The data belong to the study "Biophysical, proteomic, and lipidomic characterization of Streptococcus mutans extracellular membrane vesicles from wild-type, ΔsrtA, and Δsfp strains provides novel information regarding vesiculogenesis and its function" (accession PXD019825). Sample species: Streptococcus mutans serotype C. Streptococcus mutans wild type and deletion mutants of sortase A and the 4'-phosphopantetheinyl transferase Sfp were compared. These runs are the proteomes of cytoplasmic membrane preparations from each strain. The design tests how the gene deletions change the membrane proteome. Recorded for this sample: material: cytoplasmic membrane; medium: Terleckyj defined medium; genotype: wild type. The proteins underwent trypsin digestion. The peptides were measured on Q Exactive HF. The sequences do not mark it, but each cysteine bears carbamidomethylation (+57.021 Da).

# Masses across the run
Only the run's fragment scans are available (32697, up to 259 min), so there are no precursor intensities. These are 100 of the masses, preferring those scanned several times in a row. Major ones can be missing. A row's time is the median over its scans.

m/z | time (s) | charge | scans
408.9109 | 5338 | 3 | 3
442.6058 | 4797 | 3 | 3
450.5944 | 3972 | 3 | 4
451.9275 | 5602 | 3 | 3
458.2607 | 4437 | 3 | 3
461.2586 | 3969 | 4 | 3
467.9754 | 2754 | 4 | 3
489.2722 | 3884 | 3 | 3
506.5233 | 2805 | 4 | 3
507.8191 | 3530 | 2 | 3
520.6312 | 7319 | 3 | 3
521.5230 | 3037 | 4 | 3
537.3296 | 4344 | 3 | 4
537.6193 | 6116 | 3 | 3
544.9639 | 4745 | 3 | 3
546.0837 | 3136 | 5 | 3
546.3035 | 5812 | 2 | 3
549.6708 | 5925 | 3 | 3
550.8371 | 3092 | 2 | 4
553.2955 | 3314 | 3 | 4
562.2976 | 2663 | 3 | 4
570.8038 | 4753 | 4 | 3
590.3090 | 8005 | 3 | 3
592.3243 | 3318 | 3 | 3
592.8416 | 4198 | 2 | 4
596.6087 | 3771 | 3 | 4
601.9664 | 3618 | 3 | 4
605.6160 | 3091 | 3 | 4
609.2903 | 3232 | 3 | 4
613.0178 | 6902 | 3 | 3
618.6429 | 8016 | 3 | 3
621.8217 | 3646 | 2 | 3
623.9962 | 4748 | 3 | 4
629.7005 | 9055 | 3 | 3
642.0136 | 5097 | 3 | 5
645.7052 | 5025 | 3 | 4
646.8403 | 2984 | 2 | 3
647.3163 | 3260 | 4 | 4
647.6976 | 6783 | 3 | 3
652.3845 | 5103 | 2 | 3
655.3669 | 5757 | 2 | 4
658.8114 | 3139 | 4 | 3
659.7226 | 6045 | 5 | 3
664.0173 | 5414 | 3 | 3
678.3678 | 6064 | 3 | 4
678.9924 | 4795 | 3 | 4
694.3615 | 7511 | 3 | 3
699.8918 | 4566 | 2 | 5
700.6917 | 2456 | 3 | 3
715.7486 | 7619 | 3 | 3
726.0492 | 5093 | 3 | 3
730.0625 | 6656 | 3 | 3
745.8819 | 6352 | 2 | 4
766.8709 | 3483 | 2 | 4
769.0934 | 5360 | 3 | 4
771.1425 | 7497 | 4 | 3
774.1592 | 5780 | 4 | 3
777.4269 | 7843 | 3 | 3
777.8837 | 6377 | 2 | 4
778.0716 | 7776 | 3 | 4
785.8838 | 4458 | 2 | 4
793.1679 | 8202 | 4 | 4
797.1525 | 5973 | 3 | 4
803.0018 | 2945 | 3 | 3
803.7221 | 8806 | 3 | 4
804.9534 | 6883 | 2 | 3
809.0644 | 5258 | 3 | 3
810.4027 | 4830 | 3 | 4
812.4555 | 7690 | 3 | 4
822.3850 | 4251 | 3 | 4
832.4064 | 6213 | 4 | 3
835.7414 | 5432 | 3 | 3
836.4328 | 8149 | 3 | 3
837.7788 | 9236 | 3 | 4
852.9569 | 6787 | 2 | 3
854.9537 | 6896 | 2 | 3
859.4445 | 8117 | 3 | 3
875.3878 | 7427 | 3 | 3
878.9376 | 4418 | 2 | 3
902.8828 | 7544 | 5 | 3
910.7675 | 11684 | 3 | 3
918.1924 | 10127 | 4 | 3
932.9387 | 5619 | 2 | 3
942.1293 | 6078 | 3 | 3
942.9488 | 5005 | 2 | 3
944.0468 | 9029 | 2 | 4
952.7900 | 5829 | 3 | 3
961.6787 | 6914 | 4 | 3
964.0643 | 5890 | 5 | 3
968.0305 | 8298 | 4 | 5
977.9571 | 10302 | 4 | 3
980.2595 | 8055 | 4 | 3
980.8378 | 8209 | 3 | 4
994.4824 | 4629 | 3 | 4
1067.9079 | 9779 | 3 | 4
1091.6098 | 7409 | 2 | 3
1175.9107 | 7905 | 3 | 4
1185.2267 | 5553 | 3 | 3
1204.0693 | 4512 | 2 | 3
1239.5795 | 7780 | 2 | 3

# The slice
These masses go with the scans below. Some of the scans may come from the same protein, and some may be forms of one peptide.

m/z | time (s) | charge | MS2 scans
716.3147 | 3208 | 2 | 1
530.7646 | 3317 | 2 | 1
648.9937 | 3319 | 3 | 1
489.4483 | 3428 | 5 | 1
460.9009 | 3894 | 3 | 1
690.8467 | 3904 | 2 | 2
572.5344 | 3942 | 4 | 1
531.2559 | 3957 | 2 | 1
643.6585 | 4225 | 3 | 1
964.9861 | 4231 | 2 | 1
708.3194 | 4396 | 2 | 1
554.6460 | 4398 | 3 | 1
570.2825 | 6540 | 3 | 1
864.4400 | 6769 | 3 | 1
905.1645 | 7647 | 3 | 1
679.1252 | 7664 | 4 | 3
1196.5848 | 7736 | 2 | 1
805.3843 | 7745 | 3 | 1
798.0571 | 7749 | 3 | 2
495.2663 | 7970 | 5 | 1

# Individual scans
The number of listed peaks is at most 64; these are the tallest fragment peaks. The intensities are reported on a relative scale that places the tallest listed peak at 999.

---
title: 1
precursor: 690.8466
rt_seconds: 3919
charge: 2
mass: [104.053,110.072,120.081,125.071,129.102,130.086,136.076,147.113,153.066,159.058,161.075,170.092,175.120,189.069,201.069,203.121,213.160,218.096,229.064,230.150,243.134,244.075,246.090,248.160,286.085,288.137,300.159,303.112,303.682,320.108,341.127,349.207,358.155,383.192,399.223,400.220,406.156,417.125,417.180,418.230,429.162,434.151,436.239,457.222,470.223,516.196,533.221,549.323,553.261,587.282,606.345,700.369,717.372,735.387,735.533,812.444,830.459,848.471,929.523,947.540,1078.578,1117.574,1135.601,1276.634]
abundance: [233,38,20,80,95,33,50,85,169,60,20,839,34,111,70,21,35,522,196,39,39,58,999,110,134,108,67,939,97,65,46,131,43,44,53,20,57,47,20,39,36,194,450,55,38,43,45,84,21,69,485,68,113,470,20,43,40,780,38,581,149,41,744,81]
Fragment matches:
* 104.05 = imm(M)
* 129.10 = y(1)-H2O
* 130.09 = y(1)-NH3
* 147.11 = y(1)
* 161.08 = internal MG-CO
* 189.07 = internal MG
* 213.16 = internal VI
* 218.10 = a(2)
* 229.06 = b(2)-NH3
* 230.15 = y(2)-H2O
* 243.13 = internal IE
* 246.09 = b(2)
* 248.16 = y(2)
* 286.09 = b(3)-NH3
* 288.14 = internal GMV
* 303.11 = b(3)
* 320.11 = internal MGM
* 349.21 = y(3)
* 399.22 = internal VIEG
* 406.16 = a(4)
* 417.13 = b(4)-NH3
* 418.23 = y(4)-H2O
* 434.15 = b(4)
* 436.24 = y(4)
* 516.20 = b(5)-NH3
* 533.22 = b(5)
* 549.32 = y(5)
* 606.35 = y(6)
* 717.37 = y(7)-H2O
* 735.39 = y(7)
* 830.46 = y(8)-H2O
* 848.47 = y(8)
* 929.52 = y(9)-H2O
* 947.54 = y(9)
* 1078.58 = y(10)
* 1135.60 = y(11)
Leading candidate: NMGMVIEGISTTK (0.99)
Protein: Glycerol-3-phosphate dehydrogenase [NAD(P)+] (gpsA, Q93D83)

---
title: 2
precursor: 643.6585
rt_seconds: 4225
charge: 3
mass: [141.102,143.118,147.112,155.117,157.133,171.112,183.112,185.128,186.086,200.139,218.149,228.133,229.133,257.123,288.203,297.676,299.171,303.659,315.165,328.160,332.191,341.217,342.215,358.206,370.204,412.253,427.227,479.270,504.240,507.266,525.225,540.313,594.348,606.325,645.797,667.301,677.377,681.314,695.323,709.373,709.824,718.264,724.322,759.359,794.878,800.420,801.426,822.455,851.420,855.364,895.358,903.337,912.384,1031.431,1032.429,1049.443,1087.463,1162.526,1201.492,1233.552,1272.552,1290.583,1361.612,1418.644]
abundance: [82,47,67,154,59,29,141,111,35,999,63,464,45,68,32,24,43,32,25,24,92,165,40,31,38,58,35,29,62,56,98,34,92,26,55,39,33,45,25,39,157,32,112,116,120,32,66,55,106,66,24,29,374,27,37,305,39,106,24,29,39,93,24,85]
Fragment matches:
* 143.12 = internal AV-CO
* 147.11 = y(1)
* 157.13 = internal IA-CO
* 171.11 = internal AV
* 185.13 = internal IA
* 186.09 = internal NA
* 200.14 = a(2)
* 218.15 = y(2)
* 228.13 = b(2)
* 257.12 = internal GAGA
* 299.17 = internal AVGA
* 315.17 = y(3)-NH3
* 332.19 = y(3)
* 341.22 = b(3)
* 412.25 = b(4)
* 504.24 = y(5)
* 525.23 = y(10)++
* 645.80 = y(13)++
* 667.30 = y(6)
* 681.31 = y(14)++
* 709.82 = y(15)++
* 724.32 = y(7)
* 759.36 = y(16)++
* 794.88 = y(17)++
* 851.42 = y(18)++
* 855.36 = y(8)
* 895.36 = y(9)-NH3
* 912.38 = y(9)
* 1031.43 = y(10)-H2O
* 1049.44 = y(10)
* 1162.53 = y(11)
* 1233.55 = y(12)
* 1290.58 = y(13)
* 1361.61 = y(14)
* 1418.64 = y(15)
Leading candidate: NIIAVGAGALHGMGYGDNAK (0.99)
Protein: Glycerol-3-phosphate dehydrogenase [NAD(P)+] (gpsA, Q93D83)

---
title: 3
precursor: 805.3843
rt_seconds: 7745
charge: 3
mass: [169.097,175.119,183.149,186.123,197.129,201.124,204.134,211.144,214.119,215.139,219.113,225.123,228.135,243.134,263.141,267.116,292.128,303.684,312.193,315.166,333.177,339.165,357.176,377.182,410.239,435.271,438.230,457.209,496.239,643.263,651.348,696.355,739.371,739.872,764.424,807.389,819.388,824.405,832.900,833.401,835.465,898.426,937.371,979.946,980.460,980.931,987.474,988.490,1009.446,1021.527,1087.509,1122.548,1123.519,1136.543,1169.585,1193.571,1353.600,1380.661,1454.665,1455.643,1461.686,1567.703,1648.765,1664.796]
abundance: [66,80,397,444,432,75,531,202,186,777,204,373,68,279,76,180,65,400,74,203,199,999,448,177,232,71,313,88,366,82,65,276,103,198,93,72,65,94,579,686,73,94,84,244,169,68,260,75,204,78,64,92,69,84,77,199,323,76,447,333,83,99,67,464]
Fragment matches: no ion series assigned
Leading candidate: unassigned

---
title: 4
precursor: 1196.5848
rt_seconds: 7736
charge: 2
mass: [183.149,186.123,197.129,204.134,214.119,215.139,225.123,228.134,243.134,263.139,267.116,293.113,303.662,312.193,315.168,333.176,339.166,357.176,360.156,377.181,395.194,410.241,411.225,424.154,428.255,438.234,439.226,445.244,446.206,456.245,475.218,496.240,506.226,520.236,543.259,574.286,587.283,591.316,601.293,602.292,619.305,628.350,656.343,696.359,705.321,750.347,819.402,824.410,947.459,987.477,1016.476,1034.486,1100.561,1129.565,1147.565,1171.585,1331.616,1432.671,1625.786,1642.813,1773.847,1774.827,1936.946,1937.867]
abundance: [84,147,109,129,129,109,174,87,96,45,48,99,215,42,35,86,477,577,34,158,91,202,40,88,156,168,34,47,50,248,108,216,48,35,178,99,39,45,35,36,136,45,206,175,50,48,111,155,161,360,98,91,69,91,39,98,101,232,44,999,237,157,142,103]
Fragment matches:
* 186.12 = y(2)-H2O
* 204.13 = y(2)
* 214.12 = internal NV
* 215.14 = a(2)
* 225.12 = b(2)-H2O
* 228.13 = internal LN
* 243.13 = b(2)
* 263.14 = internal VY
* 293.11 = internal YE
* 312.19 = internal PIT
* 315.17 = y(3)-H2O
* 333.18 = y(3)
* 339.17 = b(3)-H2O
* 357.18 = b(3)
* 377.18 = internal NVY
* 438.23 = b(4)-H2O
* 446.21 = internal ITCA
* 456.25 = b(4)
* 496.24 = y(4)
* 543.26 = internal PITCA
* 591.32 = y(5)-H2O
* 601.29 = b(5)-H2O
* 619.31 = b(5)
* 656.34 = internal PITCAI
* 696.36 = y(6)
* 750.35 = b(6)
* 824.41 = y(7)
* 987.48 = y(8)
* 1100.56 = y(9)
* 1171.59 = y(10)
* 1331.62 = y(11)
* 1432.67 = y(12)
* 1625.79 = y(14)-NH3
* 1642.81 = y(14)
* 1773.85 = y(15)
Leading candidate: ELNVYMPITCAIYQSIYEGK (0.99)
Protein: Glycerol-3-phosphate dehydrogenase [NAD(P)+] (gpsA, Q93D83)

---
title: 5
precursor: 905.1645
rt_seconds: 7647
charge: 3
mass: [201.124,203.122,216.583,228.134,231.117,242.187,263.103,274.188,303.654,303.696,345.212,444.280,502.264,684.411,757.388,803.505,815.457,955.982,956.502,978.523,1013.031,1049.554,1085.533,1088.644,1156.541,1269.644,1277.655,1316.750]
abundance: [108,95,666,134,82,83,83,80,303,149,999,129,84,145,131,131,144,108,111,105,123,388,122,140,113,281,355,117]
Fragment matches:
* 242.19 = b(2)
* 345.21 = y(3)
* 444.28 = y(4)
* 803.51 = y(7)
* 955.98 = b(17)++
* 1085.53 = b(9)
* 1088.64 = y(10)
* 1156.54 = b(10)
* 1269.64 = b(11)
* 1316.75 = y(12)
Leading candidate: IKAYHDLEDALKDIDAVLFVVPTK (0.90)
Protein: Glycerol-3-phosphate dehydrogenase [NAD(P)+] (gpsA, Q93D83)

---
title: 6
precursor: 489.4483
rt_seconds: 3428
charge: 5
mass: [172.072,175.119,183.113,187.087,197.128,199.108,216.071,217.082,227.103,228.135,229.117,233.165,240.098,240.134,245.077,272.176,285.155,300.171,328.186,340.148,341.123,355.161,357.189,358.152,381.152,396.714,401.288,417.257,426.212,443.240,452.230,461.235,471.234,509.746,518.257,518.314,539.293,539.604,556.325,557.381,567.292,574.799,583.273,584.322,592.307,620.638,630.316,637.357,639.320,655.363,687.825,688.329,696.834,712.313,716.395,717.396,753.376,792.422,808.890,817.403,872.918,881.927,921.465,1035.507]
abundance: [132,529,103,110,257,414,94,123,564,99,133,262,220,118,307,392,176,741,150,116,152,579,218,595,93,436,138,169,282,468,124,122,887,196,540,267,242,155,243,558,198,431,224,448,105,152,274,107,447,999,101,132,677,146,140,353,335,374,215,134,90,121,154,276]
Fragment matches:
* 172.07 = internal GN
* 175.12 = y(1)
* 199.11 = internal PE-CO
* 217.08 = internal DE-CO
* 227.10 = internal PE
* 228.14 = internal NI
* 229.12 = internal LD
* 245.08 = internal DE
* 272.18 = a(2)
* 285.16 = internal GNI
* 300.17 = b(2)
* 328.19 = y(5)++
* 355.16 = internal PEQ
* 357.19 = b(3)
* 358.15 = internal WGN
* 381.15 = internal NEH
* 396.71 = y(6)++
* 417.26 = y(3)
* 443.24 = a(4)
* 452.23 = y(7)-H2O++
* 461.24 = y(7)++
* 471.23 = b(4)
* 509.75 = y(8)-NH3++
* 518.26 = y(8)++
* 556.33 = a(5)
* 567.29 = b(5)-NH3
* 574.80 = y(9)++
* 583.27 = internal PEQLD
* 584.32 = b(5)
* 620.64 = y(15)+++
* 630.32 = y(10)-H2O++
* 637.36 = y(5)-H2O
* 639.32 = y(10)++
* 655.36 = y(5)
* 687.83 = y(11)-H2O++
* 688.33 = y(11)-H2O++ isotope
* 696.83 = y(11)++
* 712.31 = internal PEQLDE
* 753.38 = y(12)++
* 792.42 = y(6)
* 808.89 = y(13)-NH3++
* 817.40 = y(13)++
* 872.92 = y(14)-H2O++
* 881.93 = y(14)++
* 921.47 = y(7)
* 1035.51 = y(8)
Leading candidate: IWGNIPEQLDEINEHHTNKR (0.99)
Protein: Glycerol-3-phosphate dehydrogenase [NAD(P)+] (gpsA, Q93D83)

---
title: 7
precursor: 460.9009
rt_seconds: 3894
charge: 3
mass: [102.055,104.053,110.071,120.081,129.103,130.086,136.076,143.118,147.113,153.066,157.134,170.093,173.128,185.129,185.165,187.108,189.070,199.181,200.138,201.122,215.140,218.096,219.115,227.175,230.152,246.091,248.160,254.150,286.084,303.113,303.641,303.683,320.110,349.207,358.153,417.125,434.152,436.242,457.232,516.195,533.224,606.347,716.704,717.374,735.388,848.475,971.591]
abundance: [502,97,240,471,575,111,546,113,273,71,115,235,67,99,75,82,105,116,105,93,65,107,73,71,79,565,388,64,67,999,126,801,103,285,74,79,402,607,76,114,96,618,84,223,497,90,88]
Same neutral mass as scan 1, at another charge and at about the same time. Shared peaks include scan 1's b(5), y(1), y(2), y(3), y(4), y(6), y(7) and y(8).
Fragment matches:
* 102.06 = imm(E)
* 104.05 = imm(M)
* 129.10 = y(1)-H2O
* 130.09 = y(1)-NH3
* 147.11 = y(1)
* 173.13 = internal IS-CO
* 189.07 = internal MG
* 201.12 = internal IS
* 218.10 = a(2)
* 230.15 = y(2)-H2O
* 246.09 = b(2)
* 248.16 = y(2)
* 286.08 = b(3)-NH3
* 303.11 = b(3)
* 320.11 = internal MGM
* 349.21 = y(3)
* 417.13 = b(4)-NH3
* 434.15 = b(4)
* 436.24 = y(4)
* 516.20 = b(5)-NH3
* 533.22 = b(5)
* 606.35 = y(6)
* 717.37 = y(7)-H2O
* 735.39 = y(7)
* 848.48 = y(8)
Leading candidate: NMGMVIEGISTTK (0.99)
Protein: Glycerol-3-phosphate dehydrogenase [NAD(P)+] (gpsA, Q93D83)

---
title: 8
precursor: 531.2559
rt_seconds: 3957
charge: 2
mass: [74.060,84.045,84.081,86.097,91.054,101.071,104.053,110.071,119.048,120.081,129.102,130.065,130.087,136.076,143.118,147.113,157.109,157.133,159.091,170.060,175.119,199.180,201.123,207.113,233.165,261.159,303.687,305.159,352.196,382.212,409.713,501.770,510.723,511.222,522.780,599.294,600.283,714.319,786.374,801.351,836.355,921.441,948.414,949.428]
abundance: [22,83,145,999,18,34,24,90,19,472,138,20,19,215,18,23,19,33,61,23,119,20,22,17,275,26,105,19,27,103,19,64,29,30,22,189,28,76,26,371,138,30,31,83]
Fragment matches:
* 86.10 = imm(L/I)
* 120.08 = imm(F)
* 136.08 = imm(Y)
* 157.11 = y(1)-H2O
* 175.12 = y(1)
* 233.17 = a(2)
* 261.16 = b(2)
* 305.16 = y(2)-NH3
* 599.29 = y(4)
* 714.32 = y(5)
* 801.35 = y(6)
* 948.41 = y(7)
Leading candidate: LFSN(deam)NYFR (0.95); or LFSNN(deam)YFR (0.05)
Protein: Glycerol-3-phosphate dehydrogenase [NAD(P)+] (gpsA, Q93D83)

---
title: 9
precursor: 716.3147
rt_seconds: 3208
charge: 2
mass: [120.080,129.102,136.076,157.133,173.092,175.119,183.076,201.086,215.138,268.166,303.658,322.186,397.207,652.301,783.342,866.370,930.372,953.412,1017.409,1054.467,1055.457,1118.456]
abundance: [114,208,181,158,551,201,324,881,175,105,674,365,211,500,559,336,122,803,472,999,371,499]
Fragment matches:
* 120.08 = imm(F)
* 173.09 = a(2)
* 175.12 = y(1)
* 183.08 = b(2)-H2O
* 201.09 = b(2)
* 215.14 = internal IT
* 322.19 = y(2)
* 397.21 = b(4)-H2O
* 652.30 = y(5)
* 783.34 = y(6)
* 930.37 = y(7)
* 953.41 = y(8)-CH4SO
* 1017.41 = y(8)
* 1118.46 = y(9)
Leading candidate: EAITSM(ox)MSNEFR (0.98)
Protein: Glycerol-3-phosphate dehydrogenase [NAD(P)+] (gpsA, Q93D83)

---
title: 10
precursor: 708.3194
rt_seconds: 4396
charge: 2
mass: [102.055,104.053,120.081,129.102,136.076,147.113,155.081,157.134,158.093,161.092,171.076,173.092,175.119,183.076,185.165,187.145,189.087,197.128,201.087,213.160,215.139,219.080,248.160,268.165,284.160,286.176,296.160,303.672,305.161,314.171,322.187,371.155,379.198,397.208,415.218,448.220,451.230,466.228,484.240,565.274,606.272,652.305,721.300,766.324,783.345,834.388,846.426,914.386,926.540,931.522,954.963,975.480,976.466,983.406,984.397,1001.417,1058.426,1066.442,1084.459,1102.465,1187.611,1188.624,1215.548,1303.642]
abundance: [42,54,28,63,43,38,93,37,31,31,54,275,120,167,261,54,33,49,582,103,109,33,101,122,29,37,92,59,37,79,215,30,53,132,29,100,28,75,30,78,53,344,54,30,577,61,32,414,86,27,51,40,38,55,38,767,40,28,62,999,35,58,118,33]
Relative to scan 9, the neutral mass is about 15.99 Da lighter. Shared peaks include scan 9's b(2), y(1), y(2), y(5) and y(6). Shifted by that mass: scan 9's y(7) to 914.39, y(8) to 1001.42, y(9) to 1102.47.
Fragment matches:
* 102.06 = a(1)
* 104.05 = imm(M)
* 120.08 = imm(F)
* 158.09 = y(1)-NH3
* 161.09 = internal TS-CO
* 171.08 = internal TS-H2O
* 173.09 = a(2)
* 175.12 = y(1)
* 183.08 = b(2)-H2O
* 187.15 = internal IT-CO
* 189.09 = internal TS
* 197.13 = internal IT-H2O
* 201.09 = b(2)
* 215.14 = internal IT
* 219.08 = internal SM
* 286.18 = a(3)
* 296.16 = b(3)-H2O
* 305.16 = y(2)-NH3
* 314.17 = b(3)
* 322.19 = y(2)
* 397.21 = b(4)-H2O
* 415.22 = b(4)
* 451.23 = y(3)
* 484.24 = b(5)-H2O
* 565.27 = y(4)
* 652.31 = y(5)
* 766.32 = y(6)-NH3
* 783.35 = y(6)
* 914.39 = y(7)
* 983.41 = y(8)-H2O
* 984.40 = y(8)-NH3
* 1001.42 = y(8)
* 1084.46 = y(9)-H2O
* 1102.47 = y(9)
* 1215.55 = y(10)
Leading candidate: EAITSMMSNEFR (0.99)
Protein: Glycerol-3-phosphate dehydrogenase [NAD(P)+] (gpsA, Q93D83)

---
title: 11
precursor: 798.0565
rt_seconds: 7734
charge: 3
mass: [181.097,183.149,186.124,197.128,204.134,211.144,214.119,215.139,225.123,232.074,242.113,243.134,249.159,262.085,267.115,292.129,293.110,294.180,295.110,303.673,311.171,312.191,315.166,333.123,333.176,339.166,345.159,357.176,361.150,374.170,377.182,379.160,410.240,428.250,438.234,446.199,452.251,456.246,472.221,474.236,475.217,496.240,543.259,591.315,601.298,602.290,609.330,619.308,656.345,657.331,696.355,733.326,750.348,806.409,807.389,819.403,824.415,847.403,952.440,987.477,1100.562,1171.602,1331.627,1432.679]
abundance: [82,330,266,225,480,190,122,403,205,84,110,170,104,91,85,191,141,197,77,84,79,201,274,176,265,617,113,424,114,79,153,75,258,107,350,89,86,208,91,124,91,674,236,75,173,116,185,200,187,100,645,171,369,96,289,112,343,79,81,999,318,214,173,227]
Same neutral mass as scan 4, in a different charge state and at about the same time. Recurring here: scan 4's y(4), y(6), y(7), y(8), y(9), y(10), y(11) and y(12).
Fragment matches:
* 183.15 = internal PI-CO
* 186.12 = y(2)-H2O
* 204.13 = y(2)
* 211.14 = internal PI
* 214.12 = internal NV
* 215.14 = a(2)
* 225.12 = b(2)-H2O
* 232.07 = internal CA
* 243.13 = b(2)
* 262.09 = internal TC
* 267.12 = internal YM-CO
* 292.13 = internal YQ
* 293.11 = internal YE
* 294.18 = internal PIT-H2O
* 295.11 = internal YM
* 312.19 = internal PIT
* 315.17 = y(3)-H2O
* 333.12 = internal TCA
* 333.18 = y(3)
* 339.17 = b(3)-H2O
* 345.16 = internal CAI
* 357.18 = b(3)
* 361.15 = internal YQS-H2O
* 377.18 = internal NVY
* 379.16 = internal YQS
* 428.25 = a(4)
* 438.23 = b(4)-H2O
* 456.25 = b(4)
* 472.22 = internal PITC
* 496.24 = y(4)
* 543.26 = internal PITCA
* 591.32 = y(5)-H2O
* 601.30 = b(5)-H2O
* 619.31 = b(5)
* 656.35 = internal PITCAI
* 696.36 = y(6)
* 733.33 = b(6)-NH3
* 750.35 = b(6)
* 806.41 = y(7)-H2O
* 807.39 = y(7)-NH3
* 819.40 = a(7)
* 824.42 = y(7)
* 847.40 = b(7)
* 987.48 = y(8)
* 1100.56 = y(9)
* 1171.60 = y(10)
* 1331.63 = y(11)
* 1432.68 = y(12)
Leading candidate: ELNVYMPITCAIYQSIYEGK (0.99)
Protein: Glycerol-3-phosphate dehydrogenase [NAD(P)+] (gpsA, Q93D83)

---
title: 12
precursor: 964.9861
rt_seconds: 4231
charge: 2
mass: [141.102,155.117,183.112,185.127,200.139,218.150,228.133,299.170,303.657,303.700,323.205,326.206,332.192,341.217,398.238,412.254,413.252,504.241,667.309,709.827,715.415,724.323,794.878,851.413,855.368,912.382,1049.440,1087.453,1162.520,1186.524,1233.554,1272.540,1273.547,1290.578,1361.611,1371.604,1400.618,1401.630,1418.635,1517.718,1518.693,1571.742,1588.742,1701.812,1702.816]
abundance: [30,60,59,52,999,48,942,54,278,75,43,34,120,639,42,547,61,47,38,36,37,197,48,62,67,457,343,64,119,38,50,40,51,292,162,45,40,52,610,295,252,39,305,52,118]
The same neutral mass as scan 2, in a different charge state and at about the same time. Recurring here: that scan's y(11), y(12), y(13), y(14), y(15), y(15)++, y(17)++ and y(18)++.
Fragment matches:
* 185.13 = internal IA
* 200.14 = a(2)
* 218.15 = y(2)
* 228.13 = b(2)
* 299.17 = internal AVGA
* 323.21 = b(3)-H2O
* 332.19 = y(3)
* 341.22 = b(3)
* 412.25 = b(4)
* 504.24 = y(5)
* 667.31 = y(6)
* 709.83 = y(15)++
* 724.32 = y(7)
* 794.88 = y(17)++
* 851.41 = y(18)++
* 855.37 = y(8)
* 912.38 = y(9)
* 1049.44 = y(10)
* 1162.52 = y(11)
* 1233.55 = y(12)
* 1273.55 = y(13)-NH3
* 1290.58 = y(13)
* 1361.61 = y(14)
* 1400.62 = y(15)-H2O
* 1401.63 = y(15)-NH3
* 1418.64 = y(15)
* 1517.72 = y(16)
* 1571.74 = y(17)-NH3
* 1588.74 = y(17)
* 1701.81 = y(18)
Leading candidate: NIIAVGAGALHGMGYGDNAK (0.99)
Protein: Glycerol-3-phosphate dehydrogenase [NAD(P)+] (gpsA, Q93D83)

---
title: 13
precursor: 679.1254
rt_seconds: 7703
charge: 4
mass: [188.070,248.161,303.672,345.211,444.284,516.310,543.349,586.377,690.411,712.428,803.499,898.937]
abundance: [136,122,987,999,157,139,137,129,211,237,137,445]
The same neutral mass as scan 5, at another charge. Shared peaks include scan 5's y(3), y(4) and y(7).
Fragment matches:
* 248.16 = y(2)
* 345.21 = y(3)
* 444.28 = y(4)
* 543.35 = y(5)
* 690.41 = y(6)
* 803.50 = y(7)
Leading candidate: IKAYHDLEDALKDIDAVLFVVPTK (0.90)
Protein: Glycerol-3-phosphate dehydrogenase [NAD(P)+] (gpsA, Q93D83)

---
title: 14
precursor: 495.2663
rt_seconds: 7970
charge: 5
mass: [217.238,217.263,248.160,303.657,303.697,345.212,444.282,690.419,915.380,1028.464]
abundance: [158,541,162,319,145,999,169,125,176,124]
Compared with scan 5, this peptide measures about 241.18 Da lighter. Recurring here: that scan's y(3) and y(4). Shifted by that mass: that scan's b(10) to 915.38 (b(8) here), b(11) to 1028.46 (b(9) here).
Fragment matches:
* 248.16 = y(2)
* 345.21 = y(3)
* 444.28 = y(4)
* 690.42 = y(6)
* 915.38 = b(8)
* 1028.46 = b(9)
Leading candidate: AYHDLEDALKDIDAVLFVVPTK (0.90)
Protein: Glycerol-3-phosphate dehydrogenase [NAD(P)+] (gpsA, Q93D83)

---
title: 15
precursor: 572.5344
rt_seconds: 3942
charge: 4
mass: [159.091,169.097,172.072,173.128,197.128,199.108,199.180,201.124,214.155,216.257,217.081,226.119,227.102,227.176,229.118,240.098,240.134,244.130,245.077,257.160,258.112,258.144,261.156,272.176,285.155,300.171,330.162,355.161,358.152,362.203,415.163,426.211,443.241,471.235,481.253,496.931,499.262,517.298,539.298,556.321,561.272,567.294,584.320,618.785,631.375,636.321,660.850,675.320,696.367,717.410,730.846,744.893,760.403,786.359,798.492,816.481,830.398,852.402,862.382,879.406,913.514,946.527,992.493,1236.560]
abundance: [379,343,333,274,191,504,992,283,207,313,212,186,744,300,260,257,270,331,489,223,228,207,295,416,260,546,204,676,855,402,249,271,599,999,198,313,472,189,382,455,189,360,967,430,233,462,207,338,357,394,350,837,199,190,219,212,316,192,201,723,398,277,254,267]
Relative to scan 6, the neutral mass is about 156.10 Da lighter. The peaks in common include scan 6's b(2), b(4) and b(5). Shifted by that mass, divided by the ion's charge: that scan's y(3) to 261.16 (y(2) here), y(5) to 499.26 (y(4) here), y(6) to 636.32 (y(5) here), y(8) to 879.41 (y(7) here), y(10)++ to 561.27 (y(9)++ here).
Fragment matches:
* 159.09 = imm(W)
* 244.13 = y(2)-NH3
* 261.16 = y(2)
* 272.18 = a(2)
* 285.16 = internal GNI
* 300.17 = b(2)
* 355.16 = internal PEQ
* 358.15 = internal WGN
* 362.20 = y(3)
* 443.24 = a(4)
* 471.24 = b(4)
* 481.25 = y(4)-H2O
* 499.26 = y(4)
* 556.32 = a(5)
* 561.27 = y(9)++
* 567.29 = b(5)-NH3
* 584.32 = b(5)
* 618.79 = y(10)++
* 636.32 = y(5)
* 675.32 = y(11)++
* 730.85 = y(12)-NH3++
* 852.40 = y(14)++
* 862.38 = y(7)-NH3
* 879.41 = y(7)
* 992.49 = y(8)
* 1236.56 = y(10)
Leading candidate: IWGNIPEQLDEINEHHTNK (0.99)
Protein: Glycerol-3-phosphate dehydrogenase [NAD(P)+] (gpsA, Q93D83)

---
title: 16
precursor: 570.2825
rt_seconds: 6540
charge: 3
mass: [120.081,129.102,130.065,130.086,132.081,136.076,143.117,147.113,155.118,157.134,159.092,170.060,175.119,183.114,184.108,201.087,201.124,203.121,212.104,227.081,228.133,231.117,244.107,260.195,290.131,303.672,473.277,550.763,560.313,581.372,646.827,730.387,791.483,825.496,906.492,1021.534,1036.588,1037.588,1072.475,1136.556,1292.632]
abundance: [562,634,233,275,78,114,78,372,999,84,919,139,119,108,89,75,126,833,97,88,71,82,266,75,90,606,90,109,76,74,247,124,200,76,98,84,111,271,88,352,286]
Fragment matches:
* 120.08 = imm(F)
* 129.10 = y(1)-H2O
* 130.09 = y(1)-NH3
* 147.11 = y(1)
* 159.09 = imm(W)
* 203.12 = a(2)
* 231.12 = b(2)
* 244.11 = internal WG
* 646.83 = y(11)++
* 791.48 = y(6)
* 906.49 = y(7)
* 1021.53 = y(8)
* 1136.56 = y(9)
* 1292.63 = y(11)
Leading candidate: VMWGVDDDIRDLFK (0.99)
Protein: Hemerythrin-like domain-containing protein (SMU_1151c, Q8DU08)

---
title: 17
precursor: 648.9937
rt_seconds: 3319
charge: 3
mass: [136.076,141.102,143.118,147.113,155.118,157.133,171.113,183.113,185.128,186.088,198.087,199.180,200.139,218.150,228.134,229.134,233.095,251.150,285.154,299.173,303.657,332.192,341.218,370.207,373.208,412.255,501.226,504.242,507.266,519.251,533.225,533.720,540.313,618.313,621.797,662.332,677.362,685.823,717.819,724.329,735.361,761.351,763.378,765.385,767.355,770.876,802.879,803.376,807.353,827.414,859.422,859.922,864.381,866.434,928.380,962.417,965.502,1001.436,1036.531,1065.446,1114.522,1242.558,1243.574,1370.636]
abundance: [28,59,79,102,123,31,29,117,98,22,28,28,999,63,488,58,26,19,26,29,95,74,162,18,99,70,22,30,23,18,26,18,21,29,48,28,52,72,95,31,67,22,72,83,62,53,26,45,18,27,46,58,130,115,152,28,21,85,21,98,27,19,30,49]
Relative to scan 12, the neutral mass is about 16.00 Da heavier. Shared peaks include scan 12's b(2), b(3), b(4), y(2), y(3), y(5) and y(7). Shifted by that mass, divided by the ion's charge: that scan's y(9) to 928.38, y(10) to 1065.45, y(15)++ to 717.82, y(17)++ to 802.88, y(18)++ to 859.42.
Fragment matches:
* 136.08 = imm(Y)
* 143.12 = internal AV-CO
* 147.11 = y(1)
* 157.13 = internal IA-CO
* 171.11 = internal AV
* 185.13 = internal IA
* 186.09 = internal NA
* 200.14 = a(2)
* 218.15 = y(2)
* 228.13 = b(2)
* 251.15 = internal LH
* 285.15 = internal VGAG
* 299.17 = internal AVGA
* 332.19 = y(3)
* 341.22 = b(3)
* 412.26 = b(4)
* 501.23 = y(10)-CH4SO++
* 504.24 = y(5)
* 533.23 = y(10)++
* 685.82 = y(15)-CH4SO++
* 717.82 = y(15)++
* 724.33 = y(7)
* 735.36 = y(16)-CH4SO++
* 767.36 = y(16)++
* 770.88 = y(17)-CH4SO++
* 802.88 = y(17)++
* 803.38 = y(17)++ isotope
* 827.41 = y(18)-CH4SO++
* 859.42 = y(18)++
* 859.92 = y(18)++ isotope
* 864.38 = y(9)-CH4SO
* 928.38 = y(9)
* 1001.44 = y(10)-CH4SO
* 1065.45 = y(10)
* 1114.52 = y(11)-CH4SO
* 1370.64 = y(15)-CH4SO
Leading candidate: NIIAVGAGALHGM(ox)GYGDNAK (0.99)
Protein: Glycerol-3-phosphate dehydrogenase [NAD(P)+] (gpsA, Q93D83)

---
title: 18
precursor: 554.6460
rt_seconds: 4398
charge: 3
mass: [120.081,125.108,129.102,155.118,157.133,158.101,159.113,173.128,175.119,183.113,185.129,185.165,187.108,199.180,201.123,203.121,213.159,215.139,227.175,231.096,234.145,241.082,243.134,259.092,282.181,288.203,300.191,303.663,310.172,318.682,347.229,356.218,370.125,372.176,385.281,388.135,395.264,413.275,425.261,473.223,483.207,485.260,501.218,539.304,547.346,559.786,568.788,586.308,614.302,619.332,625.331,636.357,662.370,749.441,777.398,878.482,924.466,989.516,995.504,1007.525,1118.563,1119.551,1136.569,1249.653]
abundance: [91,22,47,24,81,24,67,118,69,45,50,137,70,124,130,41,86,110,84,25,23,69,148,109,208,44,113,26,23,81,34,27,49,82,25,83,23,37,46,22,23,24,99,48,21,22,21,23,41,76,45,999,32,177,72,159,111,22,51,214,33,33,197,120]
Fragment matches:
* 159.11 = internal SV-CO
* 173.13 = a(2)
* 175.12 = y(1)
* 183.11 = b(2)-H2O
* 185.17 = internal VI-CO
* 187.11 = internal SV
* 199.18 = internal IL-CO
* 201.12 = b(2)
* 213.16 = internal VI
* 215.14 = internal LE-CO
* 227.18 = internal IL
* 231.10 = internal EE-CO
* 241.08 = internal EE-H2O
* 243.13 = internal LE
* 259.09 = internal EE
* 282.18 = b(3)-H2O
* 288.20 = y(2)
* 300.19 = b(3)
* 310.17 = y(5)-NH3++
* 318.68 = y(5)++
* 356.22 = internal ILE
* 370.13 = internal EEE-H2O
* 372.18 = internal LEE
* 385.28 = a(4)
* 388.14 = internal EEE
* 395.26 = b(4)-H2O
* 413.28 = b(4)
* 425.26 = y(3)
* 485.26 = internal ILEE
* 501.22 = internal LEEE
* 539.30 = y(4)
* 559.79 = y(9)-H2O++
* 568.79 = y(9)++
* 619.33 = y(5)-NH3
* 625.33 = y(10)++
* 636.36 = y(5)
* 749.44 = y(6)
* 878.48 = y(7)
* 989.52 = y(8)-H2O
* 1007.53 = y(8)
* 1118.56 = y(9)-H2O
* 1119.55 = y(9)-NH3
* 1136.57 = y(9)
* 1249.65 = y(10)
Leading candidate: LSVILEEEIPNHLR (0.99)
Protein: Glycerol-3-phosphate dehydrogenase [NAD(P)+] (gpsA, Q93D83)

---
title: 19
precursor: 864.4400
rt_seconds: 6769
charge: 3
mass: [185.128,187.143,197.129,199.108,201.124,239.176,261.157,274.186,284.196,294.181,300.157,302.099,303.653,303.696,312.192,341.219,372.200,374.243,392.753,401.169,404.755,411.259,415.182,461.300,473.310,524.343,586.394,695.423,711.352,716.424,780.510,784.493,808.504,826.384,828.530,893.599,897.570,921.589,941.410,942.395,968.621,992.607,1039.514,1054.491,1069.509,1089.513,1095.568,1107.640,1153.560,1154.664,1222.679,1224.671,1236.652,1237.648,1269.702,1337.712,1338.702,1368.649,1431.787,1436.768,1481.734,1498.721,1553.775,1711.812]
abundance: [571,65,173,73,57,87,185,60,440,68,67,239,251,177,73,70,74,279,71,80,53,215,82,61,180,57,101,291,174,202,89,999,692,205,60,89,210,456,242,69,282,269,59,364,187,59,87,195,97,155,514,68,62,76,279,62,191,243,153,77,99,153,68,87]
Fragment matches:
* 185.13 = b(2)
* 274.19 = y(2)
* 284.20 = b(3)
* 341.22 = internal QVL
* 711.35 = y(6)
* 826.38 = y(7)
* 941.41 = y(8)
* 1054.49 = y(9)
* 1069.51 = y(20)++
* 1089.51 = y(21)-NH3++
* 1153.56 = y(10)
* 1368.65 = y(12)
* 1481.73 = y(13)
Leading candidate: IAVLGPGSWGTALSQVLN(deam)DNGHEVR (0.90)
Protein: Glycerol-3-phosphate dehydrogenase [NAD(P)+] (gpsA, Q93D83)

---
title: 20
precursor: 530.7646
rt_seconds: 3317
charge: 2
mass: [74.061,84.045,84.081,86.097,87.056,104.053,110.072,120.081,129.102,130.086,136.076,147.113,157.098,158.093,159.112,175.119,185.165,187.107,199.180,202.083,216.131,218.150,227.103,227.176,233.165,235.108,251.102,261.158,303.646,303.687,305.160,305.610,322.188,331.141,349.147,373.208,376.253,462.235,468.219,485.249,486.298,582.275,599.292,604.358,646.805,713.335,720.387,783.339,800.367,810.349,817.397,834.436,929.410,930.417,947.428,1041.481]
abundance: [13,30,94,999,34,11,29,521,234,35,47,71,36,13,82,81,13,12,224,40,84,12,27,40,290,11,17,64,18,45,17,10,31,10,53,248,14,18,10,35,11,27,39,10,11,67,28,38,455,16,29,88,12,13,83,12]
Relative to scan 8, this peptide measures about 0.98 Da lighter. Shared peaks include that scan's b(2), y(1) and y(4). Shifted by that mass: scan 8's y(5) to 713.34, y(6) to 800.37, y(7) to 947.43.
Fragment matches:
* 86.10 = imm(L/I)
* 87.06 = imm(N)
* 120.08 = imm(F)
* 136.08 = imm(Y)
* 158.09 = y(1)-NH3
* 175.12 = y(1)
* 202.08 = internal SN
* 233.17 = a(2)
* 235.11 = internal FS
* 261.16 = b(2)
* 305.16 = y(2)-NH3
* 322.19 = y(2)
* 331.14 = internal FSN-H2O
* 349.15 = internal FSN
* 462.24 = b(4)
* 468.22 = y(3)-NH3
* 485.25 = y(3)
* 582.28 = y(4)-NH3
* 599.29 = y(4)
* 713.34 = y(5)
* 783.34 = y(6)-NH3
* 800.37 = y(6)
* 929.41 = y(7)-H2O
* 930.42 = y(7)-NH3
* 947.43 = y(7)
Leading candidate: LFSNNYFR (0.99)
Protein: Glycerol-3-phosphate dehydrogenase [NAD(P)+] (gpsA, Q93D83)

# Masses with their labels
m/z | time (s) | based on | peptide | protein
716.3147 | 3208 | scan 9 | EAITSM(ox)MSNEFR | gpsA
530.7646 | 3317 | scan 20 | LFSNNYFR | gpsA
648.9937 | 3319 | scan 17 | NIIAVGAGALHGM(ox)GYGDNAK | gpsA
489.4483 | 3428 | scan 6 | IWGNIPEQLDEINEHHTNKR | gpsA
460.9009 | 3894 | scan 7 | NMGMVIEGISTTK | gpsA
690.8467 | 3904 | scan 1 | NMGMVIEGISTTK | gpsA
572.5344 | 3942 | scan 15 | IWGNIPEQLDEINEHHTNK | gpsA
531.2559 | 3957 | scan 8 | LFSN(deam)NYFR (site uncertain) | gpsA
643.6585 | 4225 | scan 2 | NIIAVGAGALHGMGYGDNAK | gpsA
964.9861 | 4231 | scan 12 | NIIAVGAGALHGMGYGDNAK | gpsA
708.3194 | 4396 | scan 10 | EAITSMMSNEFR | gpsA
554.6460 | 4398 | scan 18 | LSVILEEEIPNHLR | gpsA
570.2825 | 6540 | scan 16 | VMWGVDDDIRDLFK | Hemerythrin-like domain-containing protein (Q8DU08)
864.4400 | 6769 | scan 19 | IAVLGPGSWGTALSQVLN(deam)DNGHEVR | gpsA
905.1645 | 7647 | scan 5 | IKAYHDLEDALKDIDAVLFVVPTK | gpsA
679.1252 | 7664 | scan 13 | IKAYHDLEDALKDIDAVLFVVPTK | gpsA
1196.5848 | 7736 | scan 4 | ELNVYMPITCAIYQSIYEGK | gpsA
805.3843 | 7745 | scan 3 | no label | -
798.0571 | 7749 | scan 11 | ELNVYMPITCAIYQSIYEGK | gpsA
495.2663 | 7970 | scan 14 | AYHDLEDALKDIDAVLFVVPTK | gpsA

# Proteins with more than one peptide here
- Scans 1, 2, 4, 5, 6, 7, 8, 9, 10, 11, 12, 13, 14, 15, 17, 18, 19 and 20: 11 peptides of Glycerol-3-phosphate dehydrogenase [NAD(P)+] (gpsA, Q93D83). These scans cover residues 6-50, 61-84, 118-131, 170-177, 195-214, 278-290, 298-317 and 321-332 of its 339 residues.